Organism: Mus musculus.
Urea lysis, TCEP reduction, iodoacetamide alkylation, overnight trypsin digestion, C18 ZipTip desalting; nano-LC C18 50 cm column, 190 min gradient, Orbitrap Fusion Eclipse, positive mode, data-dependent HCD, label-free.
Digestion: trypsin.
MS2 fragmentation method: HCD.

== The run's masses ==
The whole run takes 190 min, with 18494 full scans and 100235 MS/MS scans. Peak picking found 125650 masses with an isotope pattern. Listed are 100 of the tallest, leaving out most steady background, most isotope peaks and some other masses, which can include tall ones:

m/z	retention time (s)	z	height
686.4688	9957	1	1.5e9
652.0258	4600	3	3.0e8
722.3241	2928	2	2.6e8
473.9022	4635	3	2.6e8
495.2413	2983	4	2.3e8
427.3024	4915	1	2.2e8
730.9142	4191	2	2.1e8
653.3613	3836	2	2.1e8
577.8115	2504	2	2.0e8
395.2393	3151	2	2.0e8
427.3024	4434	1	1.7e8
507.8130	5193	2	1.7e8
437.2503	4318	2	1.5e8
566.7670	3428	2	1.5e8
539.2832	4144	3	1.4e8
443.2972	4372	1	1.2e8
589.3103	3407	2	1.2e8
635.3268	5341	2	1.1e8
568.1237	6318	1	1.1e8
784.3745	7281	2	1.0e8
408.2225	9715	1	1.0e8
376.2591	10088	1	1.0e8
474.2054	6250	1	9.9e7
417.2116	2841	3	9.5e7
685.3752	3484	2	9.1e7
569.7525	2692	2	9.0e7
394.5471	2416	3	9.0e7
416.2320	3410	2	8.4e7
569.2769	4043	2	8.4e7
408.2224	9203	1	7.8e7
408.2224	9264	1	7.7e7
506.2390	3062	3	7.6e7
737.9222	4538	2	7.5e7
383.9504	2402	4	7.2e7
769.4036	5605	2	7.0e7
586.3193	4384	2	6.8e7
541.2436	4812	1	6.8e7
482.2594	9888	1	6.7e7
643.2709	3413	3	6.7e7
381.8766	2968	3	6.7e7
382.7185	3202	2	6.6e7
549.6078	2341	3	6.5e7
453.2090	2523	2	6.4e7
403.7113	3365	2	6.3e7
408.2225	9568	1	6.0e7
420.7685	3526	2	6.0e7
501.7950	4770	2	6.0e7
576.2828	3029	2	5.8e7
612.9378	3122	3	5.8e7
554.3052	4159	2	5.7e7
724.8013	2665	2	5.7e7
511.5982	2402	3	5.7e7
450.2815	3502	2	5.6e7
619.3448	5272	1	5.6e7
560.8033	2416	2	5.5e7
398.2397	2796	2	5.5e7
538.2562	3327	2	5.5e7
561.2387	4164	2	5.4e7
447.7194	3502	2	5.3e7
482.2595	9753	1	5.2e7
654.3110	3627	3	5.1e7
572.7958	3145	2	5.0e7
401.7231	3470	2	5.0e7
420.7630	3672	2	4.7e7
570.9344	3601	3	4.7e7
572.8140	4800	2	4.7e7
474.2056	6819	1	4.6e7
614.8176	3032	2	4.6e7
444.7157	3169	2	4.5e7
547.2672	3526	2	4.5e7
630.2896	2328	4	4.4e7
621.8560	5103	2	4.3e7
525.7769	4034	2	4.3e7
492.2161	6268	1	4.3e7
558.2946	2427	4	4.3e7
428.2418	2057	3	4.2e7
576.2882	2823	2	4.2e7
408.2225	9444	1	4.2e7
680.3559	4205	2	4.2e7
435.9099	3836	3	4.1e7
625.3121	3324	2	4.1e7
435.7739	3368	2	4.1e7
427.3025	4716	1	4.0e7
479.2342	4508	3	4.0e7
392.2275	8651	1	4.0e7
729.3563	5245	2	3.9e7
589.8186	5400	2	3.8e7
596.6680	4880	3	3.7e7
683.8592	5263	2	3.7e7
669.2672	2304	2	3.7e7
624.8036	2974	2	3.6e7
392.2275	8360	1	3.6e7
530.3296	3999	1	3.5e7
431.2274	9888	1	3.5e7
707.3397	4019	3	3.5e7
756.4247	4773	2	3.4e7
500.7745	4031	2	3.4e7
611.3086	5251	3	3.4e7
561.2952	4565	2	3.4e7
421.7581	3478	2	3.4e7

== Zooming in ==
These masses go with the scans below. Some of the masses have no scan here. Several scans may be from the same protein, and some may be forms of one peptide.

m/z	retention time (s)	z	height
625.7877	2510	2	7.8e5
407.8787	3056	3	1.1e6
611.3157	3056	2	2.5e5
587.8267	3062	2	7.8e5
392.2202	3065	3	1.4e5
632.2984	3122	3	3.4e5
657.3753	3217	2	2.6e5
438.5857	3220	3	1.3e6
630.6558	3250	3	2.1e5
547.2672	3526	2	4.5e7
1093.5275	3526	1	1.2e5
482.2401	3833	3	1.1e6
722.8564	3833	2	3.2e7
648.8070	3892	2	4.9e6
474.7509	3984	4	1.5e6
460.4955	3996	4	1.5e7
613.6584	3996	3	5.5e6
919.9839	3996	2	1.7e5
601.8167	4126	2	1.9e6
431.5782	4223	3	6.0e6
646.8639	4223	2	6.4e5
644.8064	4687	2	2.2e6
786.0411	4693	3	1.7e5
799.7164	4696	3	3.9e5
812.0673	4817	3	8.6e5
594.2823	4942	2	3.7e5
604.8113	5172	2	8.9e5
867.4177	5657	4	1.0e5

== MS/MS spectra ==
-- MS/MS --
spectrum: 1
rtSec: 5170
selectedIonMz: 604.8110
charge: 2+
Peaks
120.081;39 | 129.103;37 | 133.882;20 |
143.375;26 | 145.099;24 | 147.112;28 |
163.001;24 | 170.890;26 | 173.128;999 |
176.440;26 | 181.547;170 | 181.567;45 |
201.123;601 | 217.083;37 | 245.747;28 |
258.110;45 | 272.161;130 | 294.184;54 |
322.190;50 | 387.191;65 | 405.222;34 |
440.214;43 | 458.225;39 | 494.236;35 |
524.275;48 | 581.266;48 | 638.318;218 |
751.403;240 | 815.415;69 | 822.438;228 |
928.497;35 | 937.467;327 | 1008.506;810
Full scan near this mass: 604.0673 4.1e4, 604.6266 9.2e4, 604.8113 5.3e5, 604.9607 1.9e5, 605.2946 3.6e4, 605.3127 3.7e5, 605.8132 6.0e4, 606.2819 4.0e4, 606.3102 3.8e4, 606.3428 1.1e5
Putative IDs:
1. SLADAINTEFK - 0.99
Source protein: Vimentin (Vim, P20152)
Assignments:
  147.112 y1+ +K
  294.184 y2+ +F
  524.275 y4+ +TE
  638.318 y5+ +N
  751.403 y6+ +I
  822.438 y7+ +A
  937.467 y8+ +D
  1008.506 y9+ +A
  201.123 b2+ +SL
  272.161 b3+ +A
  387.191 b4+ +D
  458.225 b5+ +A
  129.103 y1-H2O+
  440.214 b5-H2O+
  173.128 a2+
  258.110 int. ADA
  120.081 imm. F

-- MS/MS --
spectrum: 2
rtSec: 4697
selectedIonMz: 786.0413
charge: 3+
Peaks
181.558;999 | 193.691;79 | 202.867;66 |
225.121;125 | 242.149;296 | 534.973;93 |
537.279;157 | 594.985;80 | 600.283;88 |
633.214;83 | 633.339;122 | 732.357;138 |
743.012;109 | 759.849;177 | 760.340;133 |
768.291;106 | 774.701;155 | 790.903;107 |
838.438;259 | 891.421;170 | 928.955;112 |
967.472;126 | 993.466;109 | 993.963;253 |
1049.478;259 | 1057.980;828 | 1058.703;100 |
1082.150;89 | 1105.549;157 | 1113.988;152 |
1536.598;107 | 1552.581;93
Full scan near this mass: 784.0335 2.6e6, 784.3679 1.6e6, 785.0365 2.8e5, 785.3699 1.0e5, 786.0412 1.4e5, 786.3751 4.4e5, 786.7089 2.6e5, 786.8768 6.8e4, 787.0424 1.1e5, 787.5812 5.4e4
Putative IDs:
1. LQEEM[Dioxidation]LQREEAESTLQSFR - 0.35
Source protein: Vimentin (Vim, P20152), if the peptide is right
Assignments:
  537.279 y4+
  838.438 y7+ +STL
  967.472 y8+ +E
  928.955 y15++
  993.466 y16++ +E
  1057.980 y17++ +E
  242.149 b2+ +LQ
  759.849 b12++
  633.339 y5-NH3+
  1049.478 y17-NH3++
  225.121 b2-NH3+
  993.963 y16++ isotope

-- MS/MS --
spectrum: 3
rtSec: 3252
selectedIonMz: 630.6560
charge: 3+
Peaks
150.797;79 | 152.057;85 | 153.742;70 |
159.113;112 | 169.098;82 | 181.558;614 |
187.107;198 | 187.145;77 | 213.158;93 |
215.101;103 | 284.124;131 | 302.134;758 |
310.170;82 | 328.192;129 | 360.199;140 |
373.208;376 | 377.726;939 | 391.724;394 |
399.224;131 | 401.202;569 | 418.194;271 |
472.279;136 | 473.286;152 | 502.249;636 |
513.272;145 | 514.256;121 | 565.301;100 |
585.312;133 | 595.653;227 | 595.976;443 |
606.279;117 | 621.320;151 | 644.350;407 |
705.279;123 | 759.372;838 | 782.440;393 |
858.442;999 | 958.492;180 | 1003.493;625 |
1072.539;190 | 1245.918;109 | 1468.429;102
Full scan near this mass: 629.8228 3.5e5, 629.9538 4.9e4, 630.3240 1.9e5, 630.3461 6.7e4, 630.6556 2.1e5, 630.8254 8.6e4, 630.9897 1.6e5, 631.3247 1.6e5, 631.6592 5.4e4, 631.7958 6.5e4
Putative IDs: unknown
Seems to contain ions of: VSDVVDGNIQGR/2 at m/z 629.82, with b2+ 187.107, b3+ 302.134, y3+ 360.199, b4+ 401.202, y4+ 473.286, y6+ 644.350, y7+ 759.372, y8+ 858.442, y10+ 1072.539

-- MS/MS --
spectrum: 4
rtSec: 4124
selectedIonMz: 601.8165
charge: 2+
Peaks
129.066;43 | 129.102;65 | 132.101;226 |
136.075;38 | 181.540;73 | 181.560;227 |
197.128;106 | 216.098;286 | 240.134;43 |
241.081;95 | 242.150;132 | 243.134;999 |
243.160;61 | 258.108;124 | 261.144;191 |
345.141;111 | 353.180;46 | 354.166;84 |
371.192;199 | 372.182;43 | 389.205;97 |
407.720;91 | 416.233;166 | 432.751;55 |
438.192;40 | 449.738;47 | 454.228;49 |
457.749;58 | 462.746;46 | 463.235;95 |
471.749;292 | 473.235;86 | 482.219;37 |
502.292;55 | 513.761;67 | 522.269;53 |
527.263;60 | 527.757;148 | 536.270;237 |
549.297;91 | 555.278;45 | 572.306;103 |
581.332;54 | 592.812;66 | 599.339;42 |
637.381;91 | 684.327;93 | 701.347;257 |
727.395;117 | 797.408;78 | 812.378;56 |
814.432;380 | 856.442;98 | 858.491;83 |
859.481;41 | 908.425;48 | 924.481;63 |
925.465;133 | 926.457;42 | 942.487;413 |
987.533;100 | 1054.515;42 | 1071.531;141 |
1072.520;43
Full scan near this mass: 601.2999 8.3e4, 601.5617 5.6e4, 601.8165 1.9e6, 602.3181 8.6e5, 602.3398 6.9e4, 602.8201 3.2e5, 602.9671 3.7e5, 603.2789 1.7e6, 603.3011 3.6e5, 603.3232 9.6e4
Putative IDs:
1. TNEKVELQEL - 0.98
Source protein: Vimentin (Vim, P20152) (or a close relative)
Assignments:
  132.101 y1+ +L
  261.144 y2+ +E
  389.205 y3+ +Q
  502.292 y4+ +L
  858.491 y7+ +KVE
  987.533 y8+ +E
  216.098 b2+ +TN
  345.141 b3+ +E
  473.235 b4+ +K
  572.306 b5+ +V
  701.347 b6+ +E
  814.432 b7+ +L
  407.720 b7++
  942.487 b8+ +Q
  471.749 b8++
  1071.531 b9+ +E
  536.270 b9++
  243.134 y2-H2O+
  371.192 y3-H2O+
  555.278 b5-NH3+
  684.327 b6-NH3+
  797.408 b7-NH3+
  924.481 b8-H2O+
  925.465 b8-NH3+
  462.746 b8-H2O++
  463.235 b8-NH3++
  1054.515 b9-NH3+
  527.263 b9-H2O++
  527.757 b9-NH3++
  592.812 p-H2O++
  242.150 int. LQ
  258.108 int. QE

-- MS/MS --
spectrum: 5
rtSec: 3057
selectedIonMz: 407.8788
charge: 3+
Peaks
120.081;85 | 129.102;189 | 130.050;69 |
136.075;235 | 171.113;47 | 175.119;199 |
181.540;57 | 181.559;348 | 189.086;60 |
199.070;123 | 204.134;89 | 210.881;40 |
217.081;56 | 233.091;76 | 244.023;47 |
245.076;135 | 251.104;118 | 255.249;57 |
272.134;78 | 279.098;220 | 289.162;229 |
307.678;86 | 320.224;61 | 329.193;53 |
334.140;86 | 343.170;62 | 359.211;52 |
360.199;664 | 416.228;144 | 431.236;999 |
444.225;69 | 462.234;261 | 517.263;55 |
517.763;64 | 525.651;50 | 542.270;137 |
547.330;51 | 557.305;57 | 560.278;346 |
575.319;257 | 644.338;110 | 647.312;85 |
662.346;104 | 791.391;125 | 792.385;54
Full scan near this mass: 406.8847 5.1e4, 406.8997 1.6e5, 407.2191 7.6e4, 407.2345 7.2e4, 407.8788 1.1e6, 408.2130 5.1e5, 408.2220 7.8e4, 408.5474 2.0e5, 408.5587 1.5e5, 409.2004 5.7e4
Putative IDs:
1. KFADLSEAANR - 0.99
Source protein: Vimentin (Vim, P20152)
Assignments:
  175.119 y1+ +R
  289.162 y2+ +N
  360.199 y3+ +A
  431.236 y4+ +A
  560.278 y5+ +E
  647.312 y6+ +S
  462.234 b4+
  575.319 b5+ +L
  662.346 b6+ +S
  791.391 b7+ +E
  272.134 y2-NH3+
  343.170 y3-NH3+
  542.270 y5-H2O+
  329.193 b3-H2O+
  444.225 b4-H2O+
  557.305 b5-H2O+
  644.338 b6-H2O+
  189.086 int. SE-CO
  199.070 int. SE-H2O
  217.081 int. SE
  334.140 int. FAD
  120.081 imm. F

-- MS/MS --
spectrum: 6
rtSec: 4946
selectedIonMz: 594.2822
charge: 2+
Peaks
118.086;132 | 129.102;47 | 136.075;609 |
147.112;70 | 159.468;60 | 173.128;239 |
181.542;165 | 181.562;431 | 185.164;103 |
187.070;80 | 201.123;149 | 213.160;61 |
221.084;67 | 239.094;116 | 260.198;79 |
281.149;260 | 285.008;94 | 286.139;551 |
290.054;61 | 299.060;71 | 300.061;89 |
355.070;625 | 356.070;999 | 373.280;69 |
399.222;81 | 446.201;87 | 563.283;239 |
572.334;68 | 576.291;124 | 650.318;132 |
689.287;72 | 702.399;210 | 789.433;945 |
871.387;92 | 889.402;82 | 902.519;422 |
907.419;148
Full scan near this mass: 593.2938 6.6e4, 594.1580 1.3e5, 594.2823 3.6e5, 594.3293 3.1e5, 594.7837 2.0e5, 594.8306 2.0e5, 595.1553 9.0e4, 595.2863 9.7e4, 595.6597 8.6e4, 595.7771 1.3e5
Putative IDs:
1. SLYSSSPGGAYV - 0.90
Source protein: Vimentin (Vim, P20152)
Assignments:
  118.086 y1+ +V
  281.149 y2+ +Y
  563.283 y6+
  650.318 y7+ +S
  201.123 b2+ +SL
  907.419 b10+
  889.402 b10-H2O+
  173.128 a2+
  446.201 int. PGGAY
  136.075 imm. Y

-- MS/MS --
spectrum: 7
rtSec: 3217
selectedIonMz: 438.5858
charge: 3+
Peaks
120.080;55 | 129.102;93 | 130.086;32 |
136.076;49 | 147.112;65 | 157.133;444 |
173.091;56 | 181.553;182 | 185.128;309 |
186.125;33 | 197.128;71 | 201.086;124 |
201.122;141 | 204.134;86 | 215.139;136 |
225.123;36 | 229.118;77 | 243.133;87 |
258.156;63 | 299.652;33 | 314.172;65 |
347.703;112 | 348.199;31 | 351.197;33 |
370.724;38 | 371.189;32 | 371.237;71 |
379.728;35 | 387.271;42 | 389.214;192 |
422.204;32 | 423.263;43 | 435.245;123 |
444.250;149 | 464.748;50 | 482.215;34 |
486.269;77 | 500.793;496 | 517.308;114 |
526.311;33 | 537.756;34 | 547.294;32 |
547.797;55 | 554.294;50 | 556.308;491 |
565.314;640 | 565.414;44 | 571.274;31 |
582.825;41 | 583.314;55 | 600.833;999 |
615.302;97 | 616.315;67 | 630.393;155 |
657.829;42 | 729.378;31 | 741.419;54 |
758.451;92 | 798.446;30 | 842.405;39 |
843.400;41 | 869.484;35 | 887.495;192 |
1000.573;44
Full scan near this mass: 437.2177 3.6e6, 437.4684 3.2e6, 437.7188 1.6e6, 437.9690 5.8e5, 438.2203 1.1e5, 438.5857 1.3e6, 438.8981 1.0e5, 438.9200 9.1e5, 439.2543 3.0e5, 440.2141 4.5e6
Putative IDs:
1. LAELEQLKGQGK - 0.99
Source protein: Vimentin (Vim, P20152)
Assignments:
  147.112 y1+ +K
  204.134 y2+ +G
  389.214 y4+ +GQ
  517.308 y5+ +K
  630.393 y6+ +L
  758.451 y7+ +Q
  379.728 y7++
  887.495 y8+ +E
  444.250 y8++
  1000.573 y9+ +L
  500.793 y9++
  565.314 y10++ +E
  600.833 y11++ +A
  185.128 b2+ +LA
  314.172 b3+ +E
  129.102 y1-H2O+
  130.086 y1-NH3+
  186.125 y2-H2O+
  741.419 y7-NH3+
  869.484 y8-H2O+
  435.245 y8-H2O++
  547.294 b10-NH3++
  157.133 a2+
  173.091 int. AE-CO
  201.086 int. AE
  215.139 int. EL-CO
  225.123 int. EL-H2O
  243.133 int. EL

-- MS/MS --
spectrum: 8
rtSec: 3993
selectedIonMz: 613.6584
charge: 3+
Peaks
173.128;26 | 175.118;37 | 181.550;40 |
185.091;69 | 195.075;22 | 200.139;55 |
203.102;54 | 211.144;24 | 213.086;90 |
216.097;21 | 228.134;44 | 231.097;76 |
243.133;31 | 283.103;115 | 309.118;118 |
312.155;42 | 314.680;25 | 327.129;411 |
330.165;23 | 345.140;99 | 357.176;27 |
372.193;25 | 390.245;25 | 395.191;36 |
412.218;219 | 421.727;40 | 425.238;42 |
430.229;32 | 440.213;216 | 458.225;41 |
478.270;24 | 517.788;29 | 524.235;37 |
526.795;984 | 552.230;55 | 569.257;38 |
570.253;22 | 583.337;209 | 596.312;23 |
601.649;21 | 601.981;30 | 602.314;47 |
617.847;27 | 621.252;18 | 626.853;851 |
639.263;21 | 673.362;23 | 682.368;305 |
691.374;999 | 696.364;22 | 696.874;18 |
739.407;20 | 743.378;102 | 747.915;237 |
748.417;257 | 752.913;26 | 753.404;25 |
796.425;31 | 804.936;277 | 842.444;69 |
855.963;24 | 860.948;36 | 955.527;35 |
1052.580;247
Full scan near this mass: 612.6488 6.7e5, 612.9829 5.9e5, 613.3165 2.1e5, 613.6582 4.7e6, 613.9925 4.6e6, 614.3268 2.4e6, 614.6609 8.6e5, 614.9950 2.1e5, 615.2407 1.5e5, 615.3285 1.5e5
Putative IDs:
1. ETNLESLPLVDTHSKR - 0.99
Source protein: Vimentin (Vim, P20152)
Assignments:
  175.118 y1+ +R
  390.245 y3+ +SK
  314.680 y5++ +TH
  743.378 y6+ +D
  372.193 y6++
  842.444 y7+ +V
  421.727 y7++
  955.527 y8+ +L
  478.270 y8++
  1052.580 y9+ +P
  526.795 y9++
  583.337 y10++ +L
  626.853 y11++ +S
  691.374 y12++ +E
  747.915 y13++ +L
  804.936 y14++ +N
  231.097 b2+ +ET
  345.140 b3+ +N
  458.225 b4+ +L
  517.788 y9-H2O++
  617.847 y11-H2O++
  682.368 y12-H2O++
  739.407 y13-NH3++
  796.425 y14-NH3++
  213.086 b2-H2O+
  327.129 b3-H2O+
  440.213 b4-H2O+
  569.257 b5-H2O+
  203.102 a2+
  430.229 a4+
  200.139 int. NL-CO
  211.144 int. LP
  216.097 int. TN
  228.134 int. NL
  243.133 int. LE
  312.155 int. LES-H2O
  330.165 int. LES
  357.176 int. NLE
  425.238 int. PLVD
  748.417 y13++ isotope

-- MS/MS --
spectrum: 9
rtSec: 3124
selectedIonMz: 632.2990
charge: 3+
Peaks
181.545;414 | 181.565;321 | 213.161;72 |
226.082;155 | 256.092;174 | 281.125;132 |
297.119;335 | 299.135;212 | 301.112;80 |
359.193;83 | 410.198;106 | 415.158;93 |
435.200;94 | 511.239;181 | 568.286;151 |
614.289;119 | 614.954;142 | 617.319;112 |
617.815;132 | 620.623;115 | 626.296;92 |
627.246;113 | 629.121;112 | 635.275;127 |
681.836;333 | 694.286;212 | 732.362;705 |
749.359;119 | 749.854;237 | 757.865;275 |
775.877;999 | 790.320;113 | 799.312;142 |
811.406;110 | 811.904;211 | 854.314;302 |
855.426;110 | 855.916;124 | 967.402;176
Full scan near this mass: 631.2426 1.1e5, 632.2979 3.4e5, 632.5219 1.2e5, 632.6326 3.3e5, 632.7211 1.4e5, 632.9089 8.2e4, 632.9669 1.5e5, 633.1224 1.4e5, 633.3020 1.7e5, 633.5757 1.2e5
Putative IDs:
1. EGSASTEVLRTEAEQC[Carbamidomethyl]K - 0.99
Source protein: U5 small nuclear ribonucleoprotein 200 kDa helicase (Snrnp200, Q6P4T2)
Assignments:
  435.200 y3+ +QC[Carbamidomethyl]K
  635.275 y5+ +AE
  511.239 y8++ +RTE
  617.319 y10++ +VL
  681.836 y11++ +E
  732.362 y12++ +T
  775.877 y13++ +S
  811.406 y14++ +A
  256.092 b3-H2O+
  626.296 p-H2O+++
  617.815 y10++ isotope
  811.904 y14++ isotope

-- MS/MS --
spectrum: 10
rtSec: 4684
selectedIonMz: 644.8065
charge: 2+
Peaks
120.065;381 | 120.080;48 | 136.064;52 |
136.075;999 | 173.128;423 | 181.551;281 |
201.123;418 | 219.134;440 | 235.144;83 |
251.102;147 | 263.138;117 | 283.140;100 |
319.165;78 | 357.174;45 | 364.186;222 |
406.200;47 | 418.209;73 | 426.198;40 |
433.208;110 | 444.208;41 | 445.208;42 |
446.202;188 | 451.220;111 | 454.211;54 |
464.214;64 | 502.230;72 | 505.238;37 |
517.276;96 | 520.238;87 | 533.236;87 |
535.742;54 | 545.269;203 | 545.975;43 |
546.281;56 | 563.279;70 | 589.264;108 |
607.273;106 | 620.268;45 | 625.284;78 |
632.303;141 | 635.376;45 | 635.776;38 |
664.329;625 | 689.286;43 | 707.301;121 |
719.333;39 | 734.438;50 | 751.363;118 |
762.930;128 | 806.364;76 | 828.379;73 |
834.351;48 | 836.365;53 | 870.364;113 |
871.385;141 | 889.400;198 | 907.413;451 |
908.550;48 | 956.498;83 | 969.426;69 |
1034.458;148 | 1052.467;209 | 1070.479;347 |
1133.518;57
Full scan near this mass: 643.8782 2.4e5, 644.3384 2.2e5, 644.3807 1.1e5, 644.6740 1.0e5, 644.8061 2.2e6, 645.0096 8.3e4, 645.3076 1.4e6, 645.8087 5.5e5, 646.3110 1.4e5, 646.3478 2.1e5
Compared with scan 6, the neutral mass is about 101.05 Da heavier. Recurring here: scan 6's b2+ and b10+. Shifted by that mass: scan 6's y1+ to 219.134 (y2+ here), y6+ to 664.329 (y7+ here), y7+ to 751.363 (y8+ here).
Putative IDs:
1. SLYSSSPGGAYVT - 0.99
Source protein: Vimentin (Vim, P20152)
Assignments:
  120.065 y1+ +T
  219.134 y2+ +V
  664.329 y7+
  751.363 y8+ +S
  201.123 b2+ +SL
  364.186 b3+ +Y
  451.220 b4+ +S
  625.284 b6+ +SS
  907.413 b10+
  1070.479 b11+ +Y
  433.208 b4-H2O+
  520.238 b5-H2O+
  607.273 b6-H2O+
  889.400 b10-H2O+
  1052.467 b11-H2O+
  173.128 a2+
  235.144 int. YV-CO
  251.102 int. YS
  263.138 int. YV
  283.140 int. PGGA
  446.202 int. PGGAY
  545.269 int. PGGAYV
  136.075 imm. Y

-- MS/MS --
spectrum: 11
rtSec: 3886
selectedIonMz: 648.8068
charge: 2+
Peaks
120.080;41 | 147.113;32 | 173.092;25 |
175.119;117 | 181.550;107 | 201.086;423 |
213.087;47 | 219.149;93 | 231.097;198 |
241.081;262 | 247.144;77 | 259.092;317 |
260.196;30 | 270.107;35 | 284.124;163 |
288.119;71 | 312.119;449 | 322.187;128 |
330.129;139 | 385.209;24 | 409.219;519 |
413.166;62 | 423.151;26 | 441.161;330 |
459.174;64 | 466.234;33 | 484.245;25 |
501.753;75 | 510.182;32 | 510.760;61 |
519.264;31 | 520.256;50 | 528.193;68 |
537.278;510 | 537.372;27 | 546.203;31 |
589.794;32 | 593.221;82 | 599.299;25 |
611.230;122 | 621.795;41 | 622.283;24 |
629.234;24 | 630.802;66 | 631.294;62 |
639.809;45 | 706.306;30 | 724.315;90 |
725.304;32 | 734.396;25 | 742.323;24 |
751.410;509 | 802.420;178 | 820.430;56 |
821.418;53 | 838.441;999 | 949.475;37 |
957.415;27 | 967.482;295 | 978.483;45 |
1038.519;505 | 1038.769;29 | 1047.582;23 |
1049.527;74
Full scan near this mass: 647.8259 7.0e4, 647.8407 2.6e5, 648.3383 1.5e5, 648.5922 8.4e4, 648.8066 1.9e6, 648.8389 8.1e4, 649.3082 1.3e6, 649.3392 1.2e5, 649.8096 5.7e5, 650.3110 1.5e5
Putative IDs:
1. EEAESTLQSFR - 0.99
Source protein: Vimentin (Vim, P20152)
Assignments:
  175.119 y1+ +R
  322.187 y2+ +F
  409.219 y3+ +S
  537.278 y4+ +Q
  751.410 y6+ +TL
  838.441 y7+ +S
  967.482 y8+ +E
  484.245 y8++
  1038.519 y9+ +A
  259.092 b2+ +EE
  330.129 b3+ +A
  459.174 b4+ +E
  546.203 b5+ +S
  519.264 y4-H2O+
  820.430 y7-H2O+
  821.418 y7-NH3+
  949.475 y8-H2O+
  510.760 y9-H2O++
  241.081 b2-H2O+
  312.119 b3-H2O+
  441.161 b4-H2O+
  528.193 b5-H2O+
  629.234 b6-H2O+
  742.323 b7-H2O+
  957.415 b9-H2O+
  231.097 a2+
  173.092 int. EA-CO
  201.086 int. EA
  270.107 int. AES-H2O
  288.119 int. AES
  120.080 imm. F

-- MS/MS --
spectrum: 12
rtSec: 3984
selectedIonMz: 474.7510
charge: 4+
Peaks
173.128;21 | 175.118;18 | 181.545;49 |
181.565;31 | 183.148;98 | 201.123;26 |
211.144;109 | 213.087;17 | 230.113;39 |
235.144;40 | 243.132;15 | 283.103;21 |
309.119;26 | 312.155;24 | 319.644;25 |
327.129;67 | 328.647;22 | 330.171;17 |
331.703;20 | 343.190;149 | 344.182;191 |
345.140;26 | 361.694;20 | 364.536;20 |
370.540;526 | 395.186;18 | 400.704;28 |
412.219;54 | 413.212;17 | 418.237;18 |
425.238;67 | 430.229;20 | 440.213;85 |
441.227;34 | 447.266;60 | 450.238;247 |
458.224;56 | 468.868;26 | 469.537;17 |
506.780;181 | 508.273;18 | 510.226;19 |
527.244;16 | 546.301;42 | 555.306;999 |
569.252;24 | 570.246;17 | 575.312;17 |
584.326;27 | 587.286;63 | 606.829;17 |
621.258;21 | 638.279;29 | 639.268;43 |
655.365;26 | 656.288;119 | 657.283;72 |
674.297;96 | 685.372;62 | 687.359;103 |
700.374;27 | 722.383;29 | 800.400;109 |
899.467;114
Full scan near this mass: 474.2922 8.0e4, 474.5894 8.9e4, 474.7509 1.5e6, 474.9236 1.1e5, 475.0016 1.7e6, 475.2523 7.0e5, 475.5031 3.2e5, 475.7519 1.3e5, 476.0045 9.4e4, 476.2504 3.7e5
Compared with scan 8, this peptide measures about 57.02 Da heavier. The peaks in common include scan 8's b3+, b4+ and y1+. Moved by the same mass, divided by the ion's charge: that scan's y3+ to 447.266, y5++ to 343.190, y6+ to 800.400, y6++ to 400.704, y7+ to 899.467.
Putative IDs:
1. ETNLESLPLVDTHSK[Carbamidomethyl]R - 0.70
Source protein: Vimentin (Vim, P20152), if the peptide is right
Assignments:
  175.118 y1+ +R
  447.266 y3+ +SK[Carbamidomethyl]
  584.326 y4+ +H
  685.372 y5+ +T
  343.190 y5++
  800.400 y6+ +D
  400.704 y6++
  899.467 y7+ +V
  450.238 y7++
  506.780 y8++ +L
  555.306 y9++ +P
  370.540 y9+++
  655.365 y11++ +SL
  345.140 b3+ +ETN
  458.224 b4+ +L
  674.297 b6+ +ES
  546.301 y9-H2O++
  213.087 b2-H2O+
  327.129 b3-H2O+
  440.213 b4-H2O+
  569.252 b5-H2O+
  656.288 b6-H2O+
  430.229 a4+
  173.128 int. SL-CO
  183.148 int. LP-CO
  201.123 int. SL
  211.144 int. LP
  243.132 int. LE
  425.238 int. PLVD

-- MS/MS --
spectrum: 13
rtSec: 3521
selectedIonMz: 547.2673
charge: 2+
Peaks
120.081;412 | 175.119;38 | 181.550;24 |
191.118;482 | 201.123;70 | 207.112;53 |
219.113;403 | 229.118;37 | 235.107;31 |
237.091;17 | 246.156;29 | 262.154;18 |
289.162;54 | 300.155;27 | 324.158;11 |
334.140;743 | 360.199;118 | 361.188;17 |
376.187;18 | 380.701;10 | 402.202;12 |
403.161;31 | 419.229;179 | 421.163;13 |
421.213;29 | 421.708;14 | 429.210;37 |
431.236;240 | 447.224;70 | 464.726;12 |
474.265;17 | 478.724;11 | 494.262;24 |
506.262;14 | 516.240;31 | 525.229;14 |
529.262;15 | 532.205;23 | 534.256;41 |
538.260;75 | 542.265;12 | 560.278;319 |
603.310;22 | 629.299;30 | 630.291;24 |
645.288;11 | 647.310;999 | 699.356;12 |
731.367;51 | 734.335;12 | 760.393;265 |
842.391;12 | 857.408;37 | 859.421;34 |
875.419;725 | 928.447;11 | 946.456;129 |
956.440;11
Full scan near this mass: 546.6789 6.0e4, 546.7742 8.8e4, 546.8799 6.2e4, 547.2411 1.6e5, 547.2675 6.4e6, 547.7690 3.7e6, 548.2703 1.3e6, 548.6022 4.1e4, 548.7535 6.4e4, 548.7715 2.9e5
Relative to scan 5, the neutral mass is about 128.09 Da lighter. Recurring here: scan 5's y1+, y2+, y3+, y4+, y5+ and y6+. Shifted by that mass: scan 5's b4+ to 334.140 (b3+ here), b5+ to 447.224 (b4+ here), b6+ to 534.256 (b5+ here).
Putative IDs:
1. FADLSEAANR - 0.99
Source protein: Vimentin (Vim, P20152)
Assignments:
  175.119 y1+ +R
  289.162 y2+ +N
  360.199 y3+ +A
  431.236 y4+ +A
  560.278 y5+ +E
  647.310 y6+ +S
  324.158 y6++
  760.393 y7+ +L
  380.701 y7++
  875.419 y8+ +D
  946.456 y9+ +A
  219.113 b2+ +FA
  334.140 b3+ +D
  447.224 b4+ +L
  534.256 b5+ +S
  734.335 b7+ +EA
  542.265 y5-H2O+
  629.299 y6-H2O+
  857.408 y8-H2O+
  928.447 y9-H2O+
  464.726 y9-H2O++
  429.210 b4-H2O+
  516.240 b5-H2O+
  645.288 b6-H2O+
  191.118 a2+
  419.229 a4+
  506.262 a5+
  538.260 p-H2O++
  201.123 int. LS
  229.118 int. DL
  300.155 int. ADL
  120.081 imm. F

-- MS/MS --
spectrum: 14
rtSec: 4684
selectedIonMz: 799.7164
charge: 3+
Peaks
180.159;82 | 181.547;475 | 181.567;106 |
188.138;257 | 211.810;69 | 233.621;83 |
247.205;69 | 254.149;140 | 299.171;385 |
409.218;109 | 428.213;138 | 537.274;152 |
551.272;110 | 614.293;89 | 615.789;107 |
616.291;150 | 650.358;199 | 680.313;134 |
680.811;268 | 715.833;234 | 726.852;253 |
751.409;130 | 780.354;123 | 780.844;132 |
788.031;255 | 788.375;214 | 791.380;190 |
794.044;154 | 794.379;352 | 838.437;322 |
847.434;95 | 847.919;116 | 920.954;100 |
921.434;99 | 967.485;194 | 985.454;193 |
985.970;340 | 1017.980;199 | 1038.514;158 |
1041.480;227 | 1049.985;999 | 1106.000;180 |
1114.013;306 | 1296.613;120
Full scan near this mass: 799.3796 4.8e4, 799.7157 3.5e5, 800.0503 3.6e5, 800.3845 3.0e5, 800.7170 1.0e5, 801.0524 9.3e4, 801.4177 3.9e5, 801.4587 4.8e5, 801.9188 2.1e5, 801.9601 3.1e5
Relative to scan 11, the neutral mass is about 1100.53 Da heavier. The peaks in common include scan 11's y3+, y4+, y6+, y7+, y8+ and y9+.
Putative IDs:
1. [Carbamidomethyl]-LQEEM[Oxidation]LQREEAESTLQSFR - 0.85
Source protein: Vimentin (Vim, P20152)
Assignments:
  409.218 y3+ +SFR
  537.274 y4+ +Q
  650.358 y5+ +L
  751.409 y6+ +T
  838.437 y7+ +S
  967.485 y8+ +E
  1038.514 y9+ +A
  1296.613 y11+ +EE
  726.852 y12++ +R
  847.434 y14++ +LQ
  920.954 y15++ +M[Oxidation]
  985.454 y16++ +E
  1049.985 y17++ +E
  1114.013 y18++ +Q
  299.171 b2+ +[Carbamidomethyl]-LQ
  428.213 b3+ +E
  551.272 b8++
  615.789 b9++ +E
  680.313 b10++ +E
  715.833 b11++ +A
  780.354 b12++ +E
  1041.480 y17-NH3++
  985.970 b16-H2O++
  794.044 p-NH3+++
  616.291 b9++ isotope
  794.379 p-NH3+++ isotope

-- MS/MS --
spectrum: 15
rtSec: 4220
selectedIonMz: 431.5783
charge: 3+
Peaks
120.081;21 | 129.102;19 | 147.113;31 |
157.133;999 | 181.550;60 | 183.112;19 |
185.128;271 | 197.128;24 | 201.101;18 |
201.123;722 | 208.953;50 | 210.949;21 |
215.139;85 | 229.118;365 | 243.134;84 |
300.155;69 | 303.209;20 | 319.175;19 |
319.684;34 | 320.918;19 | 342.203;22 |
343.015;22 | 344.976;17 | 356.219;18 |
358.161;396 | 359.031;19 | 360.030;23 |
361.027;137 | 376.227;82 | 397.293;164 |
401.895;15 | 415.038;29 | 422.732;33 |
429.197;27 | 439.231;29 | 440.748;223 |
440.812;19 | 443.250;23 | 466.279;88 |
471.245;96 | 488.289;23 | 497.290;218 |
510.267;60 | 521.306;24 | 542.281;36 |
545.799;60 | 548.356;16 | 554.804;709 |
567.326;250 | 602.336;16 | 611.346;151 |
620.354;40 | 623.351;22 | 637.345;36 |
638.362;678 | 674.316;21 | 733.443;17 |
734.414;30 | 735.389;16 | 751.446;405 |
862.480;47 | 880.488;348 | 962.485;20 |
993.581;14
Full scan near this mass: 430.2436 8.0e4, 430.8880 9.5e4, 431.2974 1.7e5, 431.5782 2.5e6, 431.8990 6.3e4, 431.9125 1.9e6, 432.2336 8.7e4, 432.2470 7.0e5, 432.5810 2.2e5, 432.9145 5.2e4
Putative IDs:
1. ALDIEIATYRK - 0.99
Source protein: Vimentin (Vim, P20152) (or a close relative)
Assignments:
  147.113 y1+ +K
  466.279 y3+ +YR
  567.326 y4+ +T
  638.362 y5+ +A
  319.684 y5++
  751.446 y6+ +I
  376.227 y6++
  880.488 y7+ +E
  440.748 y7++
  993.581 y8+ +I
  497.290 y8++
  554.804 y9++ +D
  611.346 y10++ +L
  185.128 b2+ +AL
  300.155 b3+ +D
  542.281 b5+ +IE
  129.102 y1-H2O+
  620.354 y5-H2O+
  734.414 y6-NH3+
  862.480 y7-H2O+
  488.289 y8-H2O++
  545.799 y9-H2O++
  602.336 y10-H2O++
  157.133 a2+
  201.123 int. LD-CO
  215.139 int. IE-CO
  229.118 int. LD
  243.134 int. IE
  342.203 int. LDI
  356.219 int. IEI
  358.161 int. DIE
  471.245 int. LDIE

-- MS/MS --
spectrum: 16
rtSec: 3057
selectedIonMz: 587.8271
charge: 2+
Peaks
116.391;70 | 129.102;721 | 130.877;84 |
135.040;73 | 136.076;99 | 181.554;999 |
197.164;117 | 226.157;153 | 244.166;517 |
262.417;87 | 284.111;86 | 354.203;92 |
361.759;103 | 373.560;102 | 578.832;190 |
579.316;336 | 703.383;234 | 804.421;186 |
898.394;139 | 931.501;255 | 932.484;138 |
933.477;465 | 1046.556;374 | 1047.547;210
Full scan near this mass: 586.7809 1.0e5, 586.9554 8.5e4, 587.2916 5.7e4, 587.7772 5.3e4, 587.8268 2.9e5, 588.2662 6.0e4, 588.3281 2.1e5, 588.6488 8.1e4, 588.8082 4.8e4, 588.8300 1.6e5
Putative IDs:
1. KLETPNTFPK - 0.99
Source protein: Nucleolar and coiled-body phosphoprotein 1 (Nolc1, E9Q5C9)
Assignments:
  244.166 y2+ +PK
  703.383 y6+
  804.421 y7+ +T
  933.477 y8+ +E
  1046.556 y9+ +L
  931.501 b8+
  129.102 y1-H2O+
  226.157 y2-H2O+
  354.203 b3-NH3+
  578.832 p-H2O++
  579.316 p-NH3++

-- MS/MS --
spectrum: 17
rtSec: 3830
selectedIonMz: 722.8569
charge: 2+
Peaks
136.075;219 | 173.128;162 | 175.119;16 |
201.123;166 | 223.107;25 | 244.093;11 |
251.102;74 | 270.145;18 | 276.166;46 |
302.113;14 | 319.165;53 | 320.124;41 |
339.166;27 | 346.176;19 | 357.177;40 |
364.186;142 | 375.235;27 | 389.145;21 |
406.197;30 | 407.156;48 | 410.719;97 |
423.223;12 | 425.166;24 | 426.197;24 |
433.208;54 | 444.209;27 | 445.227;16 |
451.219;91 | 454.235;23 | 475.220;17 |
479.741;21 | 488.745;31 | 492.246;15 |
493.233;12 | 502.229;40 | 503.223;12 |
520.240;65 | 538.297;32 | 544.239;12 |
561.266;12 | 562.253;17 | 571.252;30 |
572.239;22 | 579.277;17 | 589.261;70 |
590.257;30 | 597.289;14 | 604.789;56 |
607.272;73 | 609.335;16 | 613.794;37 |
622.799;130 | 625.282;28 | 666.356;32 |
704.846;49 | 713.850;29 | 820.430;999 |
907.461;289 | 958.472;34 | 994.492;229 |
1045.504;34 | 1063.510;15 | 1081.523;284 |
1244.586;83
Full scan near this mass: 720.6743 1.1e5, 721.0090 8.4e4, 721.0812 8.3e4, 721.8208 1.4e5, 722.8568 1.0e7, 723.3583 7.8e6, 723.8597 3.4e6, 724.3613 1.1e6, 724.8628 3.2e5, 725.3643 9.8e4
Relative to scan 10, the neutral mass is about 156.10 Da heavier. Recurring here: scan 10's b2+, b3+, b4+ and b6+. Moved by the same mass: scan 10's y1+ to 276.166 (y2+ here), y2+ to 375.235 (y3+ here), y7+ to 820.430 (y8+ here), y8+ to 907.461 (y9+ here).
Putative IDs:
1. SLYSSSPGGAYVTR - 0.99
Source protein: Vimentin (Vim, P20152)
Assignments:
  175.119 y1+ +R
  276.166 y2+ +T
  375.235 y3+ +V
  538.297 y4+ +Y
  609.335 y5+ +A
  666.356 y6+ +G
  820.430 y8+ +PG
  410.719 y8++
  907.461 y9+ +S
  454.235 y9++
  994.492 y10+ +S
  1081.523 y11+ +S
  1244.586 y12+ +Y
  622.799 y12++
  201.123 b2+ +SL
  364.186 b3+ +Y
  451.219 b4+ +S
  625.282 b6+ +SS
  445.227 y9-H2O++
  488.745 y10-H2O++
  1063.510 y11-H2O+
  613.794 y12-H2O++
  346.176 b3-H2O+
  433.208 b4-H2O+
  520.240 b5-H2O+
  607.272 b6-H2O+
  173.128 a2+
  423.223 a4+
  597.289 a6+
  713.850 p-H2O++
  223.107 int. YS-CO
  251.102 int. YS
  425.166 int. YSSS
  136.075 imm. Y

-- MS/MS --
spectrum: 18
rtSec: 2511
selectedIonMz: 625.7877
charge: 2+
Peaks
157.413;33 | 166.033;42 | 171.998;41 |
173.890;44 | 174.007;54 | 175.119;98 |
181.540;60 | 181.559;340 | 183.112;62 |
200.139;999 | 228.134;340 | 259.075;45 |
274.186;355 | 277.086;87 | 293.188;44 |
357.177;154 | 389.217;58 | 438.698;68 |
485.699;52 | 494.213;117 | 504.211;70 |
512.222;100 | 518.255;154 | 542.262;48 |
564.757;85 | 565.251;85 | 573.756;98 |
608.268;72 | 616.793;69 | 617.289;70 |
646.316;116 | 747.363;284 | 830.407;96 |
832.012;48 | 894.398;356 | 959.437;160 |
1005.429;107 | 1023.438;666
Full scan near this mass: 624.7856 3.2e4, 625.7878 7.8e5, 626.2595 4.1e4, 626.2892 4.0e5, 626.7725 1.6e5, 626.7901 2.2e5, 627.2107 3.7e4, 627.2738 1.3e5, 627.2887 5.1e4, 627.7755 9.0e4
Putative IDs:
1. NIEM[Oxidation]TQEDVR - 0.99
Source protein: U5 small nuclear ribonucleoprotein 200 kDa helicase (Snrnp200, Q6P4T2)
Assignments:
  175.119 y1+ +R
  274.186 y2+ +V
  389.217 y3+ +D
  518.255 y4+ +E
  646.316 y5+ +Q
  747.363 y6+ +T
  894.398 y7+ +M[Oxidation]
  1023.438 y8+ +E
  512.222 y8++
  228.134 b2+ +NI
  357.177 b3+ +E
  504.211 b4+ +M[Oxidation]
  438.698 y7-H2O++
  959.437 y8-CH4SO+
  1005.429 y8-H2O+
  200.139 a2+
  259.075 int. EM[Oxidation]-H2O
  277.086 int. EM[Oxidation]

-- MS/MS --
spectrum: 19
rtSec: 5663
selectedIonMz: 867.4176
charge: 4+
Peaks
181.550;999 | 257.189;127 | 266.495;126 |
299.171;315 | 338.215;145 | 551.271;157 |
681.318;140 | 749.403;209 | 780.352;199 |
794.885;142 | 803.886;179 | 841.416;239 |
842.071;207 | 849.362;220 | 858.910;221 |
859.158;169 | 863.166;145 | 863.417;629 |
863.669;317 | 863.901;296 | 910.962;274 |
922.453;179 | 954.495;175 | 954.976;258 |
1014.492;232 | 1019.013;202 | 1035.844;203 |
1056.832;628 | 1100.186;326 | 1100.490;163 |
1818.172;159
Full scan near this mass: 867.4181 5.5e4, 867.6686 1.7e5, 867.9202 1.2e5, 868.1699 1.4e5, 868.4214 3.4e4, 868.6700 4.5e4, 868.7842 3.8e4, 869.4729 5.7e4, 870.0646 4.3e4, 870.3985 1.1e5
Putative IDs:
1. [Carbamidomethyl]-LQEEM[Oxidation]LQREEAESTLQSFRQDVDNASLAR - 0.35
Source protein: Vimentin (Vim, P20152), if the peptide is right
Assignments:
  803.886 y14++
  910.962 y16++ +TL
  954.495 y17++ +S
  1019.013 y18++ +E
  841.416 y22+++
  1056.832 y27+++
  299.171 b2+ +[Carbamidomethyl]-LQ
  551.271 b8++
  780.352 b12++
  794.885 y14-H2O++
  863.166 p-NH3++++

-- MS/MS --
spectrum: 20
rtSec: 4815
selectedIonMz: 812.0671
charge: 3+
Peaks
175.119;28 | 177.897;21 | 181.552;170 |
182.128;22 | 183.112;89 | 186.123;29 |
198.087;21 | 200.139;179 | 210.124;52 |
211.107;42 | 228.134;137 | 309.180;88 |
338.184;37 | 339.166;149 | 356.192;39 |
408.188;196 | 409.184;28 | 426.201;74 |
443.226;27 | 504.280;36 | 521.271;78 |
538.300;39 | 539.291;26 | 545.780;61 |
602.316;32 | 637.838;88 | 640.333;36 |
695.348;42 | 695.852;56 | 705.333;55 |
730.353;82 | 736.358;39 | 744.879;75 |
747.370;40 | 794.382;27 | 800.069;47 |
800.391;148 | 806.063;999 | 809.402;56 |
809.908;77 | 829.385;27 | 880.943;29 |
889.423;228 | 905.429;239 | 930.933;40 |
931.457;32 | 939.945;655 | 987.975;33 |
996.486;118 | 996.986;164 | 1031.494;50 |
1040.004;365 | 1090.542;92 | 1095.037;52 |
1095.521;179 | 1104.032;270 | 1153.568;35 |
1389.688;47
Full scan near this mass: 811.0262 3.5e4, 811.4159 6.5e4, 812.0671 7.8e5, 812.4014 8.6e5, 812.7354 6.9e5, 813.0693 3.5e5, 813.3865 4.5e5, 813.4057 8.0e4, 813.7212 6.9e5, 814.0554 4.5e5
Putative IDs:
1. QVQSLTC[Carbamidomethyl]EVDALK[Carbamidomethyl]GTNESLER - 0.75
Source protein: Vimentin (Vim, P20152), if the peptide is right
Assignments:
  175.119 y1+ +R
  504.280 y4+ +SLE
  747.370 y6+ +NE
  905.429 y8+ +GT
  1090.542 y9+ +K[Carbamidomethyl]
  545.780 y9++
  602.316 y10++ +L
  637.838 y11++ +A
  1389.688 y12+ +D
  695.348 y12++
  744.879 y13++ +V
  809.402 y14++ +E
  889.423 y15++ +C[Carbamidomethyl]
  939.945 y16++ +T
  996.486 y17++ +L
  1040.004 y18++ +S
  1104.032 y19++ +Q
  736.358 y19+++
  1153.568 y20++ +V
  228.134 b2+ +QV
  356.192 b3+ +Q
  443.226 b4+ +S
  800.391 y14-H2O++
  930.933 y16-H2O++
  987.975 y17-NH3++
  1031.494 y18-NH3++
  1095.037 y19-H2O++
  1095.521 y19-NH3++
  210.124 b2-H2O+
  211.107 b2-NH3+
  338.184 b3-H2O+
  339.166 b3-NH3+
  426.201 b4-NH3+
  538.300 b5-H2O+
  539.291 b5-NH3+
  640.333 b6-NH3+
  200.139 a2+
  806.063 p-H2O+++
  695.852 y12++ isotope
  809.908 y14++ isotope
  996.986 y17++ isotope

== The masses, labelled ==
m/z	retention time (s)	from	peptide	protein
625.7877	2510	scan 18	NIEM[Oxidation]TQEDVR	Snrnp200
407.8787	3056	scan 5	KFADLSEAANR	Vim
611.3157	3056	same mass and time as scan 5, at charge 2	KFADLSEAANR	Vim
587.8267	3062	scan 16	KLETPNTFPK	Nolc1
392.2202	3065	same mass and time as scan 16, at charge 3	KLETPNTFPK	Nolc1
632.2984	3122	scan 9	EGSASTEVLRTEAEQC[Carbamidomethyl]K	Snrnp200
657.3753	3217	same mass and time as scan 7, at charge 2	LAELEQLKGQGK	Vim
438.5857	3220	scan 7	LAELEQLKGQGK	Vim
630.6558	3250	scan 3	unknown	-
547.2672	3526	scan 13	FADLSEAANR	Vim
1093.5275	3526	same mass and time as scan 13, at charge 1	FADLSEAANR	Vim
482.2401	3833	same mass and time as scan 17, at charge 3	SLYSSSPGGAYVTR	Vim
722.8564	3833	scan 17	SLYSSSPGGAYVTR	Vim
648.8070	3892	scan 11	EEAESTLQSFR	Vim
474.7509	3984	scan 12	ETNLESLPLVDTHSK[Carbamidomethyl]R (uncertain)	Vim, if the peptide is right
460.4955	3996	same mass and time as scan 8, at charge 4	ETNLESLPLVDTHSKR	Vim
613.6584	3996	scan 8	ETNLESLPLVDTHSKR	Vim
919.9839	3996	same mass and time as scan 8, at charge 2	ETNLESLPLVDTHSKR	Vim
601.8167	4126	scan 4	TNEKVELQEL	Vim (or a close relative)
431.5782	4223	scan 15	ALDIEIATYRK	Vim (or a close relative)
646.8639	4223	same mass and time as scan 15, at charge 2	ALDIEIATYRK	Vim (or a close relative)
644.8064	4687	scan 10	SLYSSSPGGAYVT	Vim
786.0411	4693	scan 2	LQEEM[Dioxidation]LQREEAESTLQSFR (only a guess)	Vim, if the peptide is right
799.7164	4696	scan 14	[Carbamidomethyl]-LQEEM[Oxidation]LQREEAESTLQSFR	Vim
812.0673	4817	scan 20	QVQSLTC[Carbamidomethyl]EVDALK[Carbamidomethyl]GTNESLER (uncertain)	Vim, if the peptide is right
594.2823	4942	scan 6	SLYSSSPGGAYV	Vim
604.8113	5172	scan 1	SLADAINTEFK	Vim
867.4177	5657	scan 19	[Carbamidomethyl]-LQEEM[Oxidation]LQREEAESTLQSFRQDVDNASLAR (only a guess)	Vim, if the peptide is right

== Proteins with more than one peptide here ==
- Scans 1, 4, 5, 6, 7, 8, 10, 11, 13, 14, 15 and 17: 12 peptides of Vimentin (Vim, P20152). These scans cover residues 51-64, 87-97, 101-110, 132-143, 189-207, 294-304, 392-402 and 425-440 of its 466 residues. 2 of the peptides could also come from a close relative. Scans 2, 12, 19 and 20 may belong here too.
- Scans 9 and 18: 2 peptides of U5 small nuclear ribonucleoprotein 200 kDa helicase (Snrnp200, Q6P4T2). These scans cover residues 638-647 and 754-770 of its 2136 residues.